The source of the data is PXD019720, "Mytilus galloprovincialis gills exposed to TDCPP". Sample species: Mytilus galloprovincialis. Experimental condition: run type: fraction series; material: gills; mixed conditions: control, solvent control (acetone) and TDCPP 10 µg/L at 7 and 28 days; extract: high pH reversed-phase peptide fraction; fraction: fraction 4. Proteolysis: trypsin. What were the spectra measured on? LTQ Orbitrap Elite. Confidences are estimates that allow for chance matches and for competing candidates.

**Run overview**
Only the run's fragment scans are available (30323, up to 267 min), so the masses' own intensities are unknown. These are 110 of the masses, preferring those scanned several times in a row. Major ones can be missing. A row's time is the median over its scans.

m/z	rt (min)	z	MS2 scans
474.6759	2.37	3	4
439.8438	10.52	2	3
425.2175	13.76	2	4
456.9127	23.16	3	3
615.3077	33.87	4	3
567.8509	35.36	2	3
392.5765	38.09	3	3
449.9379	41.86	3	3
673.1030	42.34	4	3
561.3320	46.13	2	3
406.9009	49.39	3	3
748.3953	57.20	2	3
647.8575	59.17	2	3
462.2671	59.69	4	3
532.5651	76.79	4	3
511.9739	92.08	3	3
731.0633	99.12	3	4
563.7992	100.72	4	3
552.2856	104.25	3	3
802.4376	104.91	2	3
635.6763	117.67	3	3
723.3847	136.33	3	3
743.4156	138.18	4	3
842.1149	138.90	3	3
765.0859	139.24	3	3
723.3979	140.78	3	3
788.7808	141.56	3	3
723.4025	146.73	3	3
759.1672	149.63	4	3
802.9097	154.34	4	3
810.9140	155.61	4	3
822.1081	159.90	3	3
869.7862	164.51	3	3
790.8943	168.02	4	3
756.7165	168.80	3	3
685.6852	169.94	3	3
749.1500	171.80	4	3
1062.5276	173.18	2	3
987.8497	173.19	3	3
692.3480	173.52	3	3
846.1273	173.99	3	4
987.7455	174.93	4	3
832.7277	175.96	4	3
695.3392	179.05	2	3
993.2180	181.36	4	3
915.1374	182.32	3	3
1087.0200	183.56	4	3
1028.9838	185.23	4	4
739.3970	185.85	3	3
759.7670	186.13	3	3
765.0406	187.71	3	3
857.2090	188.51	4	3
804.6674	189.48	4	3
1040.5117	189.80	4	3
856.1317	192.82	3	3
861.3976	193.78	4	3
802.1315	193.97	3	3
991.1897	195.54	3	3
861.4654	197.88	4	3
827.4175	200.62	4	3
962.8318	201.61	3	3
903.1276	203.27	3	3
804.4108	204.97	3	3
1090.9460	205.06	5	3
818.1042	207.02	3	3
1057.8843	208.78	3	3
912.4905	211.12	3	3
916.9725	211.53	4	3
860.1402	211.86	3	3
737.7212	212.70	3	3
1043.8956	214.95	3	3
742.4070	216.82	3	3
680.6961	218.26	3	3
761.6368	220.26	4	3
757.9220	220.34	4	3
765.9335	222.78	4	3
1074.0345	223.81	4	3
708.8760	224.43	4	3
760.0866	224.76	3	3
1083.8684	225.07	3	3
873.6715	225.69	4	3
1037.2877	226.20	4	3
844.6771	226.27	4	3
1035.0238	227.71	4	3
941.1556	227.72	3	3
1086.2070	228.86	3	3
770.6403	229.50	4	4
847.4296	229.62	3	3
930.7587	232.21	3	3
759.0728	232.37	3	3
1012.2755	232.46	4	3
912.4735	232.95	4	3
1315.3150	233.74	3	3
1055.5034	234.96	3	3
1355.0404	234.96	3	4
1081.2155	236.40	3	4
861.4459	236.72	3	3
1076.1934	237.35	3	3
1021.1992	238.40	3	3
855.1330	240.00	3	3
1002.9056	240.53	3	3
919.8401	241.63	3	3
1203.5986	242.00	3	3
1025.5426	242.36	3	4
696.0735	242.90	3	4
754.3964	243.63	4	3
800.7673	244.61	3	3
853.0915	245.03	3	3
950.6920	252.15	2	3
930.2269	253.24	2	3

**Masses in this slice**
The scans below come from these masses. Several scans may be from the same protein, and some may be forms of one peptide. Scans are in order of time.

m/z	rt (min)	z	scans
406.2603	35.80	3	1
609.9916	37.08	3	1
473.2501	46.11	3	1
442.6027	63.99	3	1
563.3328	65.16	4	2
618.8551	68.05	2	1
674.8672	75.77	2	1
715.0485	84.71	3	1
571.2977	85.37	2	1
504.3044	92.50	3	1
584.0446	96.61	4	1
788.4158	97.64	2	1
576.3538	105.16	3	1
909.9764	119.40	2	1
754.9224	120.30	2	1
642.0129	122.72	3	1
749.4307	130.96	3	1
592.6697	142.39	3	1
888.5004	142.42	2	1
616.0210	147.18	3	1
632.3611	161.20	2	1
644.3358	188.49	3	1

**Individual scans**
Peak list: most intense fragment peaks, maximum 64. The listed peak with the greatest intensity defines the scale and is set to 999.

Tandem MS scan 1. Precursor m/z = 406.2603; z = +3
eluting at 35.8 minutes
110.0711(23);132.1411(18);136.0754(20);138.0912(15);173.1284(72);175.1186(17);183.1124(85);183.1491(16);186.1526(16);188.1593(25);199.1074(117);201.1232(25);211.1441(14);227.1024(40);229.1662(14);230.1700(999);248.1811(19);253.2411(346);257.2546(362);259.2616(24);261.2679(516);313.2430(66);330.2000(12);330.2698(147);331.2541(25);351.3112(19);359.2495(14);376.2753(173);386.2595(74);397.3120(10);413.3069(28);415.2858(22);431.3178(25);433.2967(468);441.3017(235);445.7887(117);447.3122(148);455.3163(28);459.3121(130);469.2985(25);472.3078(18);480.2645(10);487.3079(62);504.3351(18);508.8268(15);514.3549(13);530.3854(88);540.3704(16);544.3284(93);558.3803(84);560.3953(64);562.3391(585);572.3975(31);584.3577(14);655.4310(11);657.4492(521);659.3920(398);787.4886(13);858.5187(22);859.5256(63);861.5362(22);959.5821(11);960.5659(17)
Ion assignments: 376.2753: y1; 433.2967: y2; 562.3391: y3; 659.3920: y4; 330.2000: y4++; 508.8268: y5++; 201.1232: b2; 558.3803: b3; 655.4310: b4; 359.2495: y1-NH3; 415.2858: y2-H2O; 544.3284: y3-H2O; 183.1124: b2-H2O; 540.3704: b3-H2O; 173.1284: a2; 530.3854: a3; 584.3577: internal-K[TMT6plex]PE; 230.1700: whole tag
Peptide: VTK[TMT6plex]PEGK[TMT6plex]
Confidence in the match: very strong

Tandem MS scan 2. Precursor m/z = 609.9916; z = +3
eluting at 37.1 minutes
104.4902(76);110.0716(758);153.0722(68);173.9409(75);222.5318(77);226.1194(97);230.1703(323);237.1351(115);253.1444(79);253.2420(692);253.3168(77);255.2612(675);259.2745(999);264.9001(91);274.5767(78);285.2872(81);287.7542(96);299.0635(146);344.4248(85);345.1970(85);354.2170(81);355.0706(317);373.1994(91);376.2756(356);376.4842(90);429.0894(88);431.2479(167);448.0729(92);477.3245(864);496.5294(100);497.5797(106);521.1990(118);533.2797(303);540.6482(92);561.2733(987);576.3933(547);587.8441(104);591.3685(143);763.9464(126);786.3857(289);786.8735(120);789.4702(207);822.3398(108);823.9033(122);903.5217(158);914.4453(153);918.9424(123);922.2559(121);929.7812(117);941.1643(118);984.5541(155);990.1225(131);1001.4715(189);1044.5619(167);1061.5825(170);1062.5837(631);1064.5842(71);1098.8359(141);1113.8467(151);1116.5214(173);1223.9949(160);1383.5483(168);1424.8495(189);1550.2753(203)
Ion assignments: 376.2756: y1; 477.3245: y2; 576.3933: y3; 345.1970: b1; 561.2733: b3; 786.3857: b5; 914.4453: b6; 1001.4715: b7; 533.2797: a3; 110.0716: imm(H); 230.1703: whole tag
Peptide: [TMT6plex]-DSEPQQSNHVTK[TMT6plex]
Confidence in the match: very strong

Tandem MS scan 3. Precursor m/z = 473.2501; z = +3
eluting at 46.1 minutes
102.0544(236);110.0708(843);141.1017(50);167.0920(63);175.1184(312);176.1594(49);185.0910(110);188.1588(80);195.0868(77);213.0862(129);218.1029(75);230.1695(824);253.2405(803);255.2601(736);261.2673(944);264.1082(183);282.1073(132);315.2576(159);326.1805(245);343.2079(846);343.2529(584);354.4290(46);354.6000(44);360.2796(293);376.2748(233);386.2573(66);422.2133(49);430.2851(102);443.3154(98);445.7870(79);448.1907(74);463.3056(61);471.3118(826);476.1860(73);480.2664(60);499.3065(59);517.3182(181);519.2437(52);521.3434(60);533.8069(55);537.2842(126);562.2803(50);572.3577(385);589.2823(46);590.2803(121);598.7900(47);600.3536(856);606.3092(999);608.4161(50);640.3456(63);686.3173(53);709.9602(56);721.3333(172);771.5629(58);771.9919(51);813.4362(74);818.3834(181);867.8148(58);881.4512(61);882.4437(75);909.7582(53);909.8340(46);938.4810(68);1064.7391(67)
Ion assignments: 175.1184: y1; 343.2079: y3; 480.2664: y4; 537.2842: y5; 606.3092: y6; 721.3333: y7; 818.3834: y8; 343.2529: b1; 471.3118: b2; 600.3536: b3; 881.4512: b6; 938.4810: b7; 326.1805: y3-NH3; 589.2823: y6-NH3; 315.2576: a1; 443.3154: a2; 572.3577: a3; 167.0920: internal-GH-CO; 185.0910: internal-PD-CO; 195.0868: internal-GH; 213.0862: internal-PD; 264.1082: internal-S[Dehydrated]GH; 282.1073: internal-PDS[Dehydrated]; 476.1860: internal-PDS[Dehydrated]GH; 102.0544: imm(E); 110.0708: imm(H); 230.1695: whole tag
Peptide: [TMT6plex]-LQEPDS[Dehydrated]GHPAR
Confidence in the match: strong

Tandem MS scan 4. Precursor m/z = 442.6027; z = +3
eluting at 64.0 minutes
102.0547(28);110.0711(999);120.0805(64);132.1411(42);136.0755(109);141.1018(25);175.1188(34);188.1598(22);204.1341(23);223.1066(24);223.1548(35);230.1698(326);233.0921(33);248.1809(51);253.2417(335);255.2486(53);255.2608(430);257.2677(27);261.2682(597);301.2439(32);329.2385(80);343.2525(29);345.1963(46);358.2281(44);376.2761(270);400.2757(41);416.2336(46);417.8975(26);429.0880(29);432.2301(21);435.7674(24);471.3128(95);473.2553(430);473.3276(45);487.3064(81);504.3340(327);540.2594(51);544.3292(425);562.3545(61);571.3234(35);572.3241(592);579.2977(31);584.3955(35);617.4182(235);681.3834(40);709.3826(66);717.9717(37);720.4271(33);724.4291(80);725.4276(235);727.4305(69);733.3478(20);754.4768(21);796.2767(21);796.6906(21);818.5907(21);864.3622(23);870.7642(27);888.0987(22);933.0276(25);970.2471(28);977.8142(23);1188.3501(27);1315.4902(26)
Ion assignments: 376.2761: y1; 504.3340: y2; 617.4182: y3; 754.4768: y4; 345.1963: b1; 416.2336: b2; 473.2553: b3; 572.3241: b4; 709.3826: b5; 487.3064: y2-NH3; 544.3292: a4; 681.3834: a5; 110.0711: imm(H); 230.1698: whole tag
Peptide: [TMT6plex]-DAGVHLQK[TMT6plex]
Confidence in the match: very strong

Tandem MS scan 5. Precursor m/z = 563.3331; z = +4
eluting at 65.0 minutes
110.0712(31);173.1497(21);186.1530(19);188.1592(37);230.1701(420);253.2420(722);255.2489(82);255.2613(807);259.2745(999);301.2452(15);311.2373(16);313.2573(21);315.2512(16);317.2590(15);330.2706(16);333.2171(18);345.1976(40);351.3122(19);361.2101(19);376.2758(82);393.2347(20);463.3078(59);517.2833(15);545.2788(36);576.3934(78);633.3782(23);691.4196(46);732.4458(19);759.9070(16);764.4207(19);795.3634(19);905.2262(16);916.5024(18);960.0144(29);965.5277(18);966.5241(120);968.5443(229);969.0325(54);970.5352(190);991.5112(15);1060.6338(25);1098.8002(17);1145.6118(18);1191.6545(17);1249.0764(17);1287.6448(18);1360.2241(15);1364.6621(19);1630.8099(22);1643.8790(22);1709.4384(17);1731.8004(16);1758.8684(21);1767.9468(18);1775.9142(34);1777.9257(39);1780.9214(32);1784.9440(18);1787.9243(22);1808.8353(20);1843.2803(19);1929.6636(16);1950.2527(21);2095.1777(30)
Ion assignments: 376.2758: y1; 463.3078: y2; 576.3934: y3; 691.4196: y4; 345.1976: b1; 545.2788: b3; 1145.6118: b6; 517.2833: a3; 230.1701: whole tag
Peptide: [TMT6plex]-DAEK[TMT6plex]NEGK[TMT6plex]DLSK[TMT6plex]
Confidence in the match: strong

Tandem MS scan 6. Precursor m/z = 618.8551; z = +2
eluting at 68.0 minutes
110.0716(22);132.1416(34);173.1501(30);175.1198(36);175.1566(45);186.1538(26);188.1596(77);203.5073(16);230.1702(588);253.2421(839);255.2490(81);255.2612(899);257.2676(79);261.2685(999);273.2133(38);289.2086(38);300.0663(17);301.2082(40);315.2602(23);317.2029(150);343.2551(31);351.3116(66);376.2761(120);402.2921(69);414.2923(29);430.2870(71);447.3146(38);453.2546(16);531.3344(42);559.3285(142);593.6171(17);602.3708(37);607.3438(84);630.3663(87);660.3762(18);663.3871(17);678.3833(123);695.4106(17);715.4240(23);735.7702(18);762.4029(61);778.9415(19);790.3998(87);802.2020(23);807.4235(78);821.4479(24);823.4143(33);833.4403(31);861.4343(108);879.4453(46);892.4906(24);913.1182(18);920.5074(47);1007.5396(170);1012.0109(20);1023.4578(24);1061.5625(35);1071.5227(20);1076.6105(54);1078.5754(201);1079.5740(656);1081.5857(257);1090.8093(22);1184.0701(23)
Ion assignments: 376.2761: y1; 447.3146: y2; 607.3438: y3; 678.3833: y4; 807.4235: y5; 920.5074: y6; 317.2029: b1; 430.2870: b2; 559.3285: b3; 630.3663: b4; 790.3998: b5; 861.4343: b6; 289.2086: a1; 402.2921: a2; 531.3344: a3; 602.3708: a4; 762.4029: a5; 833.4403: a6; 230.1702: whole tag
Peptide: [TMT6plex]-SLEAC[Carbamidomethyl]AK[TMT6plex]
Confidence in the match: strong

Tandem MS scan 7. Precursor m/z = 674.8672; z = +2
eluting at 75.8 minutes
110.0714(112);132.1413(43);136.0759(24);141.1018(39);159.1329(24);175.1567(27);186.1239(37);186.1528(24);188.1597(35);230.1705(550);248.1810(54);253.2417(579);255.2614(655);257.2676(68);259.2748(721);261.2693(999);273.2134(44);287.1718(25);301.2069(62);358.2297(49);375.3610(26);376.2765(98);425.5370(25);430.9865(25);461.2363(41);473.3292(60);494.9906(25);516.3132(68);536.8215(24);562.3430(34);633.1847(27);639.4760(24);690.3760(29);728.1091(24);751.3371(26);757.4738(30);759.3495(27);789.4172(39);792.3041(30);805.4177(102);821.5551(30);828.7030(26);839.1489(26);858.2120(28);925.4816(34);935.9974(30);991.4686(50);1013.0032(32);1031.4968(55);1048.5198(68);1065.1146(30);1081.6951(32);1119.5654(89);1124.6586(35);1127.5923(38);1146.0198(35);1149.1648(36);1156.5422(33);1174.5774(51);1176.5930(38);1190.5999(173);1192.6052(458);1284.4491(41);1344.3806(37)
Ion assignments: 376.2765: y1; 562.3430: y3; 805.4177: y5; 1048.5198: y7; 301.2069: b1; 358.2297: b2; 1031.4968: y7-NH3; 273.2134: a1; 516.3132: a3; 230.1705: whole tag
Peptide: [TMT6plex]-AGWENGEK[TMT6plex]
Confidence in the match: weak

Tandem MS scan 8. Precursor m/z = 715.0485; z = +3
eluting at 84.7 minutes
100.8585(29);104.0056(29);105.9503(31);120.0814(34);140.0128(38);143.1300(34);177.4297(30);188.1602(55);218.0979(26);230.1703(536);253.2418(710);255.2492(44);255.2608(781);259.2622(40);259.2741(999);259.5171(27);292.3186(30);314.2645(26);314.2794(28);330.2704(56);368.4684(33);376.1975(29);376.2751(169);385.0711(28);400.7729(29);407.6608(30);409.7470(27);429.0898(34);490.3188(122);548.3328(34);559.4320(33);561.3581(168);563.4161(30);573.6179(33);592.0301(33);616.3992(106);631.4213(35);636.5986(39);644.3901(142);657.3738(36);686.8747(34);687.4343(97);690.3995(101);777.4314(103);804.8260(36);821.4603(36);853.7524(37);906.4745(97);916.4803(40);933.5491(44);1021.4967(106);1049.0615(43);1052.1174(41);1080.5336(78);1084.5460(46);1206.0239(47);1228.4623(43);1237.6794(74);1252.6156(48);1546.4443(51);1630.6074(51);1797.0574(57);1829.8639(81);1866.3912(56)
Ion assignments: 376.2751: y1; 490.3188: y2; 561.3581: y3; 690.3995: y4; 777.4314: y5; 906.4745: y6; 1021.4967: y7; 1237.6794: b6; 559.4320: a1; 120.0814: imm(F); 230.1703: whole tag
Peptide: [TMT6plex]-K[TMT6plex]VEC[Carbamidomethyl]FDESEANK[TMT6plex]
Confidence in the match: very strong

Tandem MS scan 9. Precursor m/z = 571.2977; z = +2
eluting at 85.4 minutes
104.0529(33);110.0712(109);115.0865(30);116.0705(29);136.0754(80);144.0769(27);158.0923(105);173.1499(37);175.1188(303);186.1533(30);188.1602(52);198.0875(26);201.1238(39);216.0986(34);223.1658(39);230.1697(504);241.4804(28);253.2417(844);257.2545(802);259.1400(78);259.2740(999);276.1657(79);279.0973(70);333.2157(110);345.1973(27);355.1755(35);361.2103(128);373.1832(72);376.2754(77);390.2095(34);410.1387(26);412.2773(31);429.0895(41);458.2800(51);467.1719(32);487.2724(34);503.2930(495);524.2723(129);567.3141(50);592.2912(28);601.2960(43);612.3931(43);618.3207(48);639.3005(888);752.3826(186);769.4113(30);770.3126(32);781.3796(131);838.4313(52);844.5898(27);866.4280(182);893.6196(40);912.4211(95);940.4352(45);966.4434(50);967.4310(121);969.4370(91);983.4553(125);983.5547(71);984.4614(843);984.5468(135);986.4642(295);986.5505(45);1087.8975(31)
Ion assignments: 175.1188: y1; 276.1657: y2; 390.2095: y3; 503.2930: y4; 618.3207: y5; 781.3796: y6; 361.2103: b1; 524.2723: b2; 639.3005: b3; 752.3826: b4; 866.4280: b5; 158.0923: y1-NH3; 259.1400: y2-NH3; 373.1832: y3-NH3; 601.2960: y5-NH3; 333.2157: a1; 838.4313: a5; 104.0529: imm(M); 136.0754: imm(Y); 230.1697: whole tag
Peptide: [TMT6plex]-MYDLNTR
Confidence in the match: very strong

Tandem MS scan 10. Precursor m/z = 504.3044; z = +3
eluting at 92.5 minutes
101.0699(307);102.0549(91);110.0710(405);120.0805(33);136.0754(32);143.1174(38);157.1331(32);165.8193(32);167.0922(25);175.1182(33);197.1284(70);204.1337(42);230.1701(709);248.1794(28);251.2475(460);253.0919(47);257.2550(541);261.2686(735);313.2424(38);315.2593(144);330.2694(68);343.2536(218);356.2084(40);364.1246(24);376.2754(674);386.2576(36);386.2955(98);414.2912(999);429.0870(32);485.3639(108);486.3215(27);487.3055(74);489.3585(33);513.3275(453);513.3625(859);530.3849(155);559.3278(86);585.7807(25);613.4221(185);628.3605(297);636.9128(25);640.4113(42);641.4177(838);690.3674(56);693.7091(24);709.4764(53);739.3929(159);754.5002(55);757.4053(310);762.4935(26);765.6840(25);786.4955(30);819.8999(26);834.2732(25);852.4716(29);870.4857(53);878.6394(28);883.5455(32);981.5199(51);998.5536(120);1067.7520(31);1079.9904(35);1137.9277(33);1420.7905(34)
Ion assignments: 376.2754: y1; 628.3605: y3; 757.4053: y4; 870.4857: y5; 343.2536: b1; 414.2912: b2; 513.3625: b3; 641.4177: b4; 754.5002: b5; 883.5455: b6; 739.3929: y4-H2O; 852.4716: y5-H2O; 981.5199: y6-NH3; 315.2593: a1; 386.2955: a2; 485.3639: a3; 613.4221: a4; 253.0919: internal-DH; 101.0699: imm(Q); 102.0549: imm(E); 110.0710: imm(H); 230.1701: whole tag
Peptide: [TMT6plex]-IAVQIEDHK[TMT6plex]
Confidence in the match: very strong

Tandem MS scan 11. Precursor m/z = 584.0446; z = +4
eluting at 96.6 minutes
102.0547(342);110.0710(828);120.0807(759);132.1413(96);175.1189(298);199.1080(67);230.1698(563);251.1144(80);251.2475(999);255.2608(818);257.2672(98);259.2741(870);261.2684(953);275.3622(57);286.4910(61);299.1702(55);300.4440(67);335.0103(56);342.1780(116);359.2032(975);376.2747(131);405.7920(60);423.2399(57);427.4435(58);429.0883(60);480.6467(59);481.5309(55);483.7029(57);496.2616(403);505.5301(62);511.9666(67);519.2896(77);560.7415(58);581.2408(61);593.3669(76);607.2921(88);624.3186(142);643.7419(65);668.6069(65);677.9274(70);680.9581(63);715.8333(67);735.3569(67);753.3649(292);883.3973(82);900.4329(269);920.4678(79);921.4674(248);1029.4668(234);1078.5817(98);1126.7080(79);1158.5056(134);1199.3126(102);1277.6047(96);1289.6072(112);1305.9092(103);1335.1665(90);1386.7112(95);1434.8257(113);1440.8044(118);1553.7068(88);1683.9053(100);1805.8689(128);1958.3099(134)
Ion assignments: 175.1189: y1; 359.2032: y3; 496.2616: y4; 624.3186: y5; 753.3649: y6; 900.4329: y7; 1029.4668: y8; 1158.5056: y9; 1078.5817: b6; 342.1780: y3-NH3; 607.2921: y5-NH3; 735.3569: y6-H2O; 883.3973: y7-NH3; 102.0547: imm(E); 110.0710: imm(H); 120.0807: imm(F); 230.1698: whole tag
Peptide: [TMT6plex]-DGGK[TMT6plex]FDPEEFEQHPSR
Confidence in the match: very strong

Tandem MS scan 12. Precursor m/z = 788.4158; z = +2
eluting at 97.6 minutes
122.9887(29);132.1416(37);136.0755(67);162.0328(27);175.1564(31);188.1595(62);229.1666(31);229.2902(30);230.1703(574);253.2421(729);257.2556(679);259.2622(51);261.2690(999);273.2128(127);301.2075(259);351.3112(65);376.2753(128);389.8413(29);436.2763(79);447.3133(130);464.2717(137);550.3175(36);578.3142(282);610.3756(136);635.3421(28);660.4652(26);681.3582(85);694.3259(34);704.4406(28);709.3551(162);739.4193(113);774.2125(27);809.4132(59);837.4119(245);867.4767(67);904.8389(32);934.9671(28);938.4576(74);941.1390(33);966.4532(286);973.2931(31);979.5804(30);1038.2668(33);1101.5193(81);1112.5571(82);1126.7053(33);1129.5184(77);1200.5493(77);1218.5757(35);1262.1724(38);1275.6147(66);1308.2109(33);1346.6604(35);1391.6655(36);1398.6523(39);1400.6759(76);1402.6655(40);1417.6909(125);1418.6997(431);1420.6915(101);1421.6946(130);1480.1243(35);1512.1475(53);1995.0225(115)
Ion assignments: 376.2753: y1; 447.3133: y2; 610.3756: y3; 739.4193: y4; 867.4767: y5; 1112.5571: y7; 1275.6147: y8; 301.2075: b1; 464.2717: b2; 578.3142: b3; 709.3551: b4; 837.4119: b5; 966.4532: b6; 1129.5184: b7; 1200.5493: b8; 273.2128: a1; 436.2763: a2; 550.3175: a3; 681.3582: a4; 809.4132: a5; 938.4576: a6; 1101.5193: a7; 136.0755: imm(Y); 230.1703: whole tag
Peptide: [TMT6plex]-AYNMQEYAK[TMT6plex]
Confidence in the match: very strong

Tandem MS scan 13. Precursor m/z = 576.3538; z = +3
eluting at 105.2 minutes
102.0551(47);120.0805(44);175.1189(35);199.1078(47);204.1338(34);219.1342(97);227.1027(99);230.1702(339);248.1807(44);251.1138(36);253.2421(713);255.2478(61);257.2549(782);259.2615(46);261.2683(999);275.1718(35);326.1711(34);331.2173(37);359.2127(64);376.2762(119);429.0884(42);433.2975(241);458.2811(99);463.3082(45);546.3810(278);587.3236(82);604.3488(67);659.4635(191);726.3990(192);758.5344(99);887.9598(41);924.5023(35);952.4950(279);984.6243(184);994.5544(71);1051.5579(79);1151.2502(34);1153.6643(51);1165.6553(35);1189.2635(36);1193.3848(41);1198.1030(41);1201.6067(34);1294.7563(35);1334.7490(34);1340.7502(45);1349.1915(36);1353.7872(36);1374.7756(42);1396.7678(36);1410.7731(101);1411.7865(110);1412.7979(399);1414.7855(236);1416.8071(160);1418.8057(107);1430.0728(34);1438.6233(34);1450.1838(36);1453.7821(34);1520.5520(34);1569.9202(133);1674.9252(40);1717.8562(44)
Ion assignments: 376.2762: y1; 433.2975: y2; 546.3810: y3; 659.4635: y4; 758.5344: y5; 984.6243: y7; 359.2127: b1; 458.2811: b2; 587.3236: b3; 1294.7563: b9; 726.3990: b4-NH3; 952.4950: b6-NH3; 1051.5579: b7-NH3; 1334.7490: b10-NH3; 331.2173: a1; 326.1711: internal-PEV; 102.0551: imm(E); 230.1702: whole tag
Peptide: [TMT6plex]-EVERPEVILGK[TMT6plex]
Confidence in the match: very strong

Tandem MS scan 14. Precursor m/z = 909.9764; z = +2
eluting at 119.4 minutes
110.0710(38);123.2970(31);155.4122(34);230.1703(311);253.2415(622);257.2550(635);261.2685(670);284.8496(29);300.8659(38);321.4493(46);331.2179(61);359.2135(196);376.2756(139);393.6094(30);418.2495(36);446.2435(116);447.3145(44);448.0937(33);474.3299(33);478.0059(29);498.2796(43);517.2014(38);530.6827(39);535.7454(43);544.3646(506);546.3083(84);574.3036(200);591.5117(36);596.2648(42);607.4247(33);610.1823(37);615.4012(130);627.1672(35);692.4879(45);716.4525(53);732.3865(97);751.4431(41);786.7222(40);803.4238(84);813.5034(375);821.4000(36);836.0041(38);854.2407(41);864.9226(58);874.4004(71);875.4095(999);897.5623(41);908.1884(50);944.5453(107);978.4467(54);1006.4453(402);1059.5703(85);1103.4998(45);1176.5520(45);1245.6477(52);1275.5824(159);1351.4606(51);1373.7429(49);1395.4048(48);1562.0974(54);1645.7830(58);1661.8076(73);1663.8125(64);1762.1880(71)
Ion assignments: 376.2756: y1; 447.3145: y2; 544.3646: y3; 615.4012: y4; 716.4525: y5; 813.5034: y6; 944.5453: y7; 1059.5703: y8; 1245.6477: y9; 359.2135: b1; 446.2435: b2; 574.3036: b3; 875.4095: b5; 1006.4453: b6; 1103.4998: b7; 1275.5824: b9; 331.2179: a1; 418.2495: a2; 546.3083: a3; 517.2014: internal-SQWD; 230.1703: whole tag
Peptide: [TMT6plex]-ESQWDMPTAPAK[TMT6plex]
Confidence in the match: very strong

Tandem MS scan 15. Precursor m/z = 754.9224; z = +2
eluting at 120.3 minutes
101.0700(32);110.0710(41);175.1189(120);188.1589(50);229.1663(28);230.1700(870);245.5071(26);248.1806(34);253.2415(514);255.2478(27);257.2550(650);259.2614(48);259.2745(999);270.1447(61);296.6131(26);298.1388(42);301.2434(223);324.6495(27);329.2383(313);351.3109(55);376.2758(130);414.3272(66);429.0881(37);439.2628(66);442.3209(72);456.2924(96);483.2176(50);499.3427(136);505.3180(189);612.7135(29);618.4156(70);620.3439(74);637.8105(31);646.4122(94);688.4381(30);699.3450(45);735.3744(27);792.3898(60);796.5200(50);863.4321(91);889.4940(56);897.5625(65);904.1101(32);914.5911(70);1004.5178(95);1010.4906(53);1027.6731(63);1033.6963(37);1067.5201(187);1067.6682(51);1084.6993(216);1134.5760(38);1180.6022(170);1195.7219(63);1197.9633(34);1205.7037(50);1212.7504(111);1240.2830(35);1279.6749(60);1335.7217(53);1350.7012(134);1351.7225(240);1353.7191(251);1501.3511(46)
Ion assignments: 376.2758: y1; 505.3180: y2; 620.3439: y3; 735.3744: y4; 792.3898: y5; 863.4321: y6; 1010.4906: y7; 1067.5201: y8; 1180.6022: y9; 329.2383: b1; 442.3209: b2; 499.3427: b3; 646.4122: b4; 889.4940: b7; 1004.5178: b8; 301.2434: a1; 414.3272: a2; 618.4156: a4; 230.1700: whole tag
Peptide: [TMT6plex]-VIGFAGDDEK[TMT6plex]
Confidence in the match: very strong

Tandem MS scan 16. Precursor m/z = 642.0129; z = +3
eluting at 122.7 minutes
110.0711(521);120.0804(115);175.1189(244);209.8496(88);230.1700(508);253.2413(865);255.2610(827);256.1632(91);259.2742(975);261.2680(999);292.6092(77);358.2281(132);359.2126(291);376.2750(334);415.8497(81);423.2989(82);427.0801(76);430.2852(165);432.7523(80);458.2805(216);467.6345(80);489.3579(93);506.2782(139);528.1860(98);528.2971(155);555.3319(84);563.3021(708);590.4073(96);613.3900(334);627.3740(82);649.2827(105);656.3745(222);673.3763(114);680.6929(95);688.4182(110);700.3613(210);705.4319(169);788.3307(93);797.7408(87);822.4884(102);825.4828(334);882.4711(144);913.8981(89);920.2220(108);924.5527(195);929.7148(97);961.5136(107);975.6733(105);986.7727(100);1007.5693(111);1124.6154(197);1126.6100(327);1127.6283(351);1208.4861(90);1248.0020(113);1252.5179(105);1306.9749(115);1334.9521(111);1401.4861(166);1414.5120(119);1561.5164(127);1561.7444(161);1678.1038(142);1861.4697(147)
Ion assignments: 376.2750: y1; 489.3579: y2; 590.4073: y3; 705.4319: y4; 359.2126: b1; 506.2782: b2; 563.3021: b3; 700.3613: b4; 110.0711: imm(H); 120.0804: imm(F); 230.1700: whole tag
Peptide: [TMT6plex]-EFGHVGTDFDTIK[TMT6plex]
Confidence in the match: very strong
Further peaks fit a co-eluting peptide: [TMT6plex]-EVPTPELLR, 2+, precursor 641.88. Ions: 175.1189: y1; 458.2805: b2; 555.3319: b3; 825.4828: y7; 882.4711: b6; 924.5527: y8

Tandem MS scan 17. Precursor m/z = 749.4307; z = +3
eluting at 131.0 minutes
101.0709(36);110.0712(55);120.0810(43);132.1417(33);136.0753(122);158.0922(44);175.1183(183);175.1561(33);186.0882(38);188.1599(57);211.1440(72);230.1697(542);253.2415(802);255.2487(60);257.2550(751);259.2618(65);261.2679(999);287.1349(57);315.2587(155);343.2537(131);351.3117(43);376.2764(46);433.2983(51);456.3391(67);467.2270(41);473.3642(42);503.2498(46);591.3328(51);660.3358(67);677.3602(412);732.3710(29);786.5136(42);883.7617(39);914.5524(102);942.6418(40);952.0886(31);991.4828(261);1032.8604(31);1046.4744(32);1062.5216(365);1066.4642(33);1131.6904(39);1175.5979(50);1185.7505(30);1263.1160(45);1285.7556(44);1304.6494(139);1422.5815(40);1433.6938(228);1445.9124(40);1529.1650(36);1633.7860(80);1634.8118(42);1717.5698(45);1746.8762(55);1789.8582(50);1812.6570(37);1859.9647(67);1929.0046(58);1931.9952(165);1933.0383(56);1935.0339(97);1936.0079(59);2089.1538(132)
Ion assignments: 175.1183: y1; 467.2270: y3; 677.3602: y5; 991.4828: y8; 1062.5216: y9; 1175.5979: y10; 1304.6494: y11; 1433.6938: y12; 343.2537: b1; 456.3391: b2; 942.6418: b4; 158.0922: y1-NH3; 287.1349: y2-NH3; 660.3358: y5-NH3; 315.2587: a1; 503.2498: internal-EPLY; 101.0709: imm(Q); 136.0753: imm(Y); 230.1697: whole tag
Peptide: [TMT6plex]-ILK[TMT6plex]EEIAGQEPLYER
Confidence in the match: very strong

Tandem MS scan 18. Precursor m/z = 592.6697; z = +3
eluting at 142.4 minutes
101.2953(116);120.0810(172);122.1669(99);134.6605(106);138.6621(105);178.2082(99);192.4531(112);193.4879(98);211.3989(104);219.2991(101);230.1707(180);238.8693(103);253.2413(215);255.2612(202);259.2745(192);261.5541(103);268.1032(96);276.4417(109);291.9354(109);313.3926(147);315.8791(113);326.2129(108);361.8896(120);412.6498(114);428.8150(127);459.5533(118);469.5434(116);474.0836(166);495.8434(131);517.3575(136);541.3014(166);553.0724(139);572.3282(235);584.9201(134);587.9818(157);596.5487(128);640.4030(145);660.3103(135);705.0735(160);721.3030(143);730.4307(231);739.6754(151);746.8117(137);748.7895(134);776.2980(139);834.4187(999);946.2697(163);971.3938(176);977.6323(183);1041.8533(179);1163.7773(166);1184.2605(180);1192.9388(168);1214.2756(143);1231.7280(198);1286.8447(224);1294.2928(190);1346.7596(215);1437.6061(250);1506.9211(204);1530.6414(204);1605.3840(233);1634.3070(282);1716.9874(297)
Ion assignments: 730.4307: y4; 572.3282: b3; 834.4187: b5; 120.0810: imm(F); 230.1707: whole tag
Peptide: [TMT6plex]-VENFDLVPQEK[TMT6plex]
Confidence in the match: strong

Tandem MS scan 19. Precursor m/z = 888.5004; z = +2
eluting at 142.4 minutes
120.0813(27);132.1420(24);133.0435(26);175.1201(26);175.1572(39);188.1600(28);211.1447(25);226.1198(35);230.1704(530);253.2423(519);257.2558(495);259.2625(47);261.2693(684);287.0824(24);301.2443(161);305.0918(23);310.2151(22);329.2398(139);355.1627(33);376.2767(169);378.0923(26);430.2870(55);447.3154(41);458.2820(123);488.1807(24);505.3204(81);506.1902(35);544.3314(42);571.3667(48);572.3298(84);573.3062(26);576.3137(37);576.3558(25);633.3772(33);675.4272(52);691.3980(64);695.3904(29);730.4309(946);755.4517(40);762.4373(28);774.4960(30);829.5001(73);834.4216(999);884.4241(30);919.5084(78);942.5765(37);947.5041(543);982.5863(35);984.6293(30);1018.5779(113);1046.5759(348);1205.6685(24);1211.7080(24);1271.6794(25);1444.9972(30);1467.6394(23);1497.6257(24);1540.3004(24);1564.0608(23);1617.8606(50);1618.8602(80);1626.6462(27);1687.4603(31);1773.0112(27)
Same neutral mass as scan 18, at another charge and at about the same time. The peaks in common include scan 18's b3, b5 and y4.
Ion assignments: 376.2767: y1; 505.3204: y2; 633.3772: y3; 730.4309: y4; 829.5001: y5; 942.5765: y6; 329.2398: b1; 458.2820: b2; 572.3298: b3; 834.4216: b5; 947.5041: b6; 1046.5759: b7; 1271.6794: b9; 301.2443: a1; 430.2870: a2; 544.3314: a3; 919.5084: a6; 1018.5779: a7; 226.1198: internal-PQ; 310.2151: internal-LVP; 355.1627: internal-PQE; 506.1902: internal-ENFD; 120.0813: imm(F); 230.1704: whole tag
Peptide: [TMT6plex]-VENFDLVPQEK[TMT6plex]
Confidence in the match: very strong

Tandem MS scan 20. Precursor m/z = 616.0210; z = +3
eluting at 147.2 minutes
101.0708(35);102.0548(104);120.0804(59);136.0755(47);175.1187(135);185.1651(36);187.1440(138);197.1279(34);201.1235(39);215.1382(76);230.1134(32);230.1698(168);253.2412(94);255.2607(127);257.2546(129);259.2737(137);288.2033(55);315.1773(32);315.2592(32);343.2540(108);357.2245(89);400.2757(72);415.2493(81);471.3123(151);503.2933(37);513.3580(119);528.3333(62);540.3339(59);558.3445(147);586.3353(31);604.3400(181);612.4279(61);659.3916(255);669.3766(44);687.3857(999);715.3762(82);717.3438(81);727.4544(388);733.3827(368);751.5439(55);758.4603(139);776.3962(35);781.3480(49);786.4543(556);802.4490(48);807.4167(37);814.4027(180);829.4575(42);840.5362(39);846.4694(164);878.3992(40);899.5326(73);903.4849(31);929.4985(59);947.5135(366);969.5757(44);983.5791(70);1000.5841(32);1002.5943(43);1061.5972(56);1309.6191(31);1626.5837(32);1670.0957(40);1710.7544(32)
Ion assignments: 175.1187: y1; 503.2933: y4; 604.3400: y5; 733.3827: y6; 846.4694: y7; 947.5135: y8; 343.2540: b1; 471.3123: b2; 558.3445: b3; 687.3857: b4; 786.4543: b5; 899.5326: b6; 1000.5841: b7; 357.2245: y3-H2O; 586.3353: y5-H2O; 715.3762: y6-H2O; 929.4985: y8-H2O; 540.3339: b3-H2O; 669.3766: b4-H2O; 315.2592: a1; 659.3916: a4; 758.4603: a5; 187.1440: internal-IT-CO; 197.1279: internal-IT-H2O; 201.1235: internal-TV; 215.1382: internal-IT; 230.1134: internal-TQ; 101.0708: imm(Q); 102.0548: imm(E); 230.1698: whole tag
Peptide: [TMT6plex]-LQSEVITLETQTVR
Confidence in the match: very strong

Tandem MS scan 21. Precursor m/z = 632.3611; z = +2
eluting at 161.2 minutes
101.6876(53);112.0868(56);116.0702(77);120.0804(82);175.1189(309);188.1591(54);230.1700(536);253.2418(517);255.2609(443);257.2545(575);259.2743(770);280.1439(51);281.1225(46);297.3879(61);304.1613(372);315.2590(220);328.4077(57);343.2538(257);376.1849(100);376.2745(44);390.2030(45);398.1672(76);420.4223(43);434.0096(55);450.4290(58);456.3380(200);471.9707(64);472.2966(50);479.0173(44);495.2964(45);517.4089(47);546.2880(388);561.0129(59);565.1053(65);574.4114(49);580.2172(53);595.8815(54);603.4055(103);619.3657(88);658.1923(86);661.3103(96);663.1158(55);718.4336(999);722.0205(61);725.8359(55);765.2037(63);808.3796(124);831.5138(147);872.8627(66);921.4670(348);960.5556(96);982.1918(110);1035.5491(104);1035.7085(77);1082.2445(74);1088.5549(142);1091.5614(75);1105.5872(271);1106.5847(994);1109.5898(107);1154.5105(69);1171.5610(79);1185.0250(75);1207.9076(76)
Ion assignments: 175.1189: y1; 304.1613: y2; 546.2880: y4; 661.3103: y5; 808.3796: y6; 921.4670: y7; 343.2538: b1; 456.3380: b2; 603.4055: b3; 718.4336: b4; 831.5138: b5; 960.5556: b6; 315.2590: a1; 376.1849: internal-LFD; 112.0868: imm(R-NH3); 120.0804: imm(F); 230.1700: whole tag
Peptide: [TMT6plex]-LLFDIEER
Confidence in the match: very strong

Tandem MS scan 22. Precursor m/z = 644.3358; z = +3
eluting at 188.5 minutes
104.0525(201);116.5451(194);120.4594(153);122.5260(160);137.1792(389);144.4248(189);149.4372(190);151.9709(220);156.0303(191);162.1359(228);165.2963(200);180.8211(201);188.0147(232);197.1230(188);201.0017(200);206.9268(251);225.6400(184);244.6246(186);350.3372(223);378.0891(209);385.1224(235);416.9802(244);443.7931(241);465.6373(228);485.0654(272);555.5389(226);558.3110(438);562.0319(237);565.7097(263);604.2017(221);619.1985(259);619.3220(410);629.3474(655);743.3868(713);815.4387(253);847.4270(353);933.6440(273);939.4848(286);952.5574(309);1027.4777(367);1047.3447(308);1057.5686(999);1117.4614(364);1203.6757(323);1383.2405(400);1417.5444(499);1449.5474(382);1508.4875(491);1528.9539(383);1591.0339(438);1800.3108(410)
Ion assignments: 619.3220: y5; 847.4270: y7; 1057.5686: y9; 558.3110: b3; 629.3474: b4; 743.3868: b5; 104.0525: imm(M)
Peptide: [TMT6plex]-AQEANMPLLDAIMER
Confidence in the match: strong

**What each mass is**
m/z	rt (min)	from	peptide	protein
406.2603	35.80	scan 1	VTK[TMT6plex]PEGK[TMT6plex]	Template-activating factor I (A0A8B6HGW7)
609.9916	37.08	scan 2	[TMT6plex]-DSEPQQSNHVTK[TMT6plex]	FERM domain-containing protein (A0A8B6CA82)
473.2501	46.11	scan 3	[TMT6plex]-LQEPDS[Dehydrated]GHPAR	Advillin (A0A8B6C281)
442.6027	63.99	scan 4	[TMT6plex]-DAGVHLQK[TMT6plex]	Dystonin (A0A8B6H9N8)
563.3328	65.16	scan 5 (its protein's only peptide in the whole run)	[TMT6plex]-DAEK[TMT6plex]NEGK[TMT6plex]DLSK[TMT6plex]	26S proteasome regulatory subunit N8 (A0A8B6GN58) (rests on one peptide)
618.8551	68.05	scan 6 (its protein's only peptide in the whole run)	[TMT6plex]-SLEAC[Carbamidomethyl]AK[TMT6plex]	Coiled-coil domain-containing protein 177-like (A0A8B6GLE7) (rests on one peptide)
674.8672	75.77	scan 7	[TMT6plex]-AGWENGEK[TMT6plex] (only a guess)	Advillin (A0A8B6C281), if the peptide is right
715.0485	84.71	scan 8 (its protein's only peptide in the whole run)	[TMT6plex]-K[TMT6plex]VEC[Carbamidomethyl]FDESEANK[TMT6plex]	non-specific serine/threonine protein kinase (A0A8B6G2K7) (rests on one peptide)
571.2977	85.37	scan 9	[TMT6plex]-MYDLNTR	Uncharacterized protein (A0A8B6GAU2)
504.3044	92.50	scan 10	[TMT6plex]-IAVQIEDHK[TMT6plex]	Dystonin (A0A8B6H9N8)
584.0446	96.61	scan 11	[TMT6plex]-DGGK[TMT6plex]FDPEEFEQHPSR	Alpha-aminoadipic semialdehyde synthase (A0A8B6BGG4)
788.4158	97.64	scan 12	[TMT6plex]-AYNMQEYAK[TMT6plex]	Alpha-aminoadipic semialdehyde synthase (A0A8B6BGG4)
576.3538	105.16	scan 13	[TMT6plex]-EVERPEVILGK[TMT6plex]	Hemicentin (A0A8B6D6P0)
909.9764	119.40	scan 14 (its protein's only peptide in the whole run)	[TMT6plex]-ESQWDMPTAPAK[TMT6plex]	Peptidyl-prolyl cis-trans isomerase (A0A8B6C609) (rests on one peptide)
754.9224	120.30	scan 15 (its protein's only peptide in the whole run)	[TMT6plex]-VIGFAGDDEK[TMT6plex]	Prostaglandin reductase 1 (A0A8B6D491) (rests on one peptide)
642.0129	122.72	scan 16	[TMT6plex]-EFGHVGTDFDTIK[TMT6plex]	Dystonin (A0A8B6H9N8)
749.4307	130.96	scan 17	[TMT6plex]-ILK[TMT6plex]EEIAGQEPLYER	Dystonin (A0A8B6H9N8)
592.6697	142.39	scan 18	[TMT6plex]-VENFDLVPQEK[TMT6plex]	Advillin (A0A8B6C281)
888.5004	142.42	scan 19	[TMT6plex]-VENFDLVPQEK[TMT6plex]	Advillin (A0A8B6C281)
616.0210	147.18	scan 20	[TMT6plex]-LQSEVITLETQTVR	Uncharacterized protein (A0A8B6GAU2)
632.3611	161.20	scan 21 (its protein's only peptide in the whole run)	[TMT6plex]-LLFDIEER	Myosin I (A0A8B6BF42) (rests on one peptide)
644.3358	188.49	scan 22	[TMT6plex]-AQEANMPLLDAIMER	Alpha-aminoadipic semialdehyde synthase (A0A8B6BGG4)

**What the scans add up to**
- Scans 3, 18 and 19: 2 peptides of Advillin (MGAL_10B091153, A0A8B6C281). These scans cover residues 410-420 and 618-628 of its 794 residues. Scan 7 may belong here too.
- Scans 4, 10, 16 and 17: 4 peptides of Dystonin (MGAL_10B005240, A0A8B6H9N8). These scans cover residues 2591-2598, 2629-2643, 4088-4100 and 4425-4433 of its 5335 residues.
- Scans 9 and 20: 2 peptides of Uncharacterized protein (MGAL_10B018132, A0A8B6GAU2). These scans cover residues 1-7 and 388-401 of its 457 residues.
- Scans 11, 12 and 22: 3 peptides of Alpha-aminoadipic semialdehyde synthase (MGAL_10B066586, A0A8B6BGG4). These scans cover residues 74-82, 123-137 and 283-298 of its 943 residues.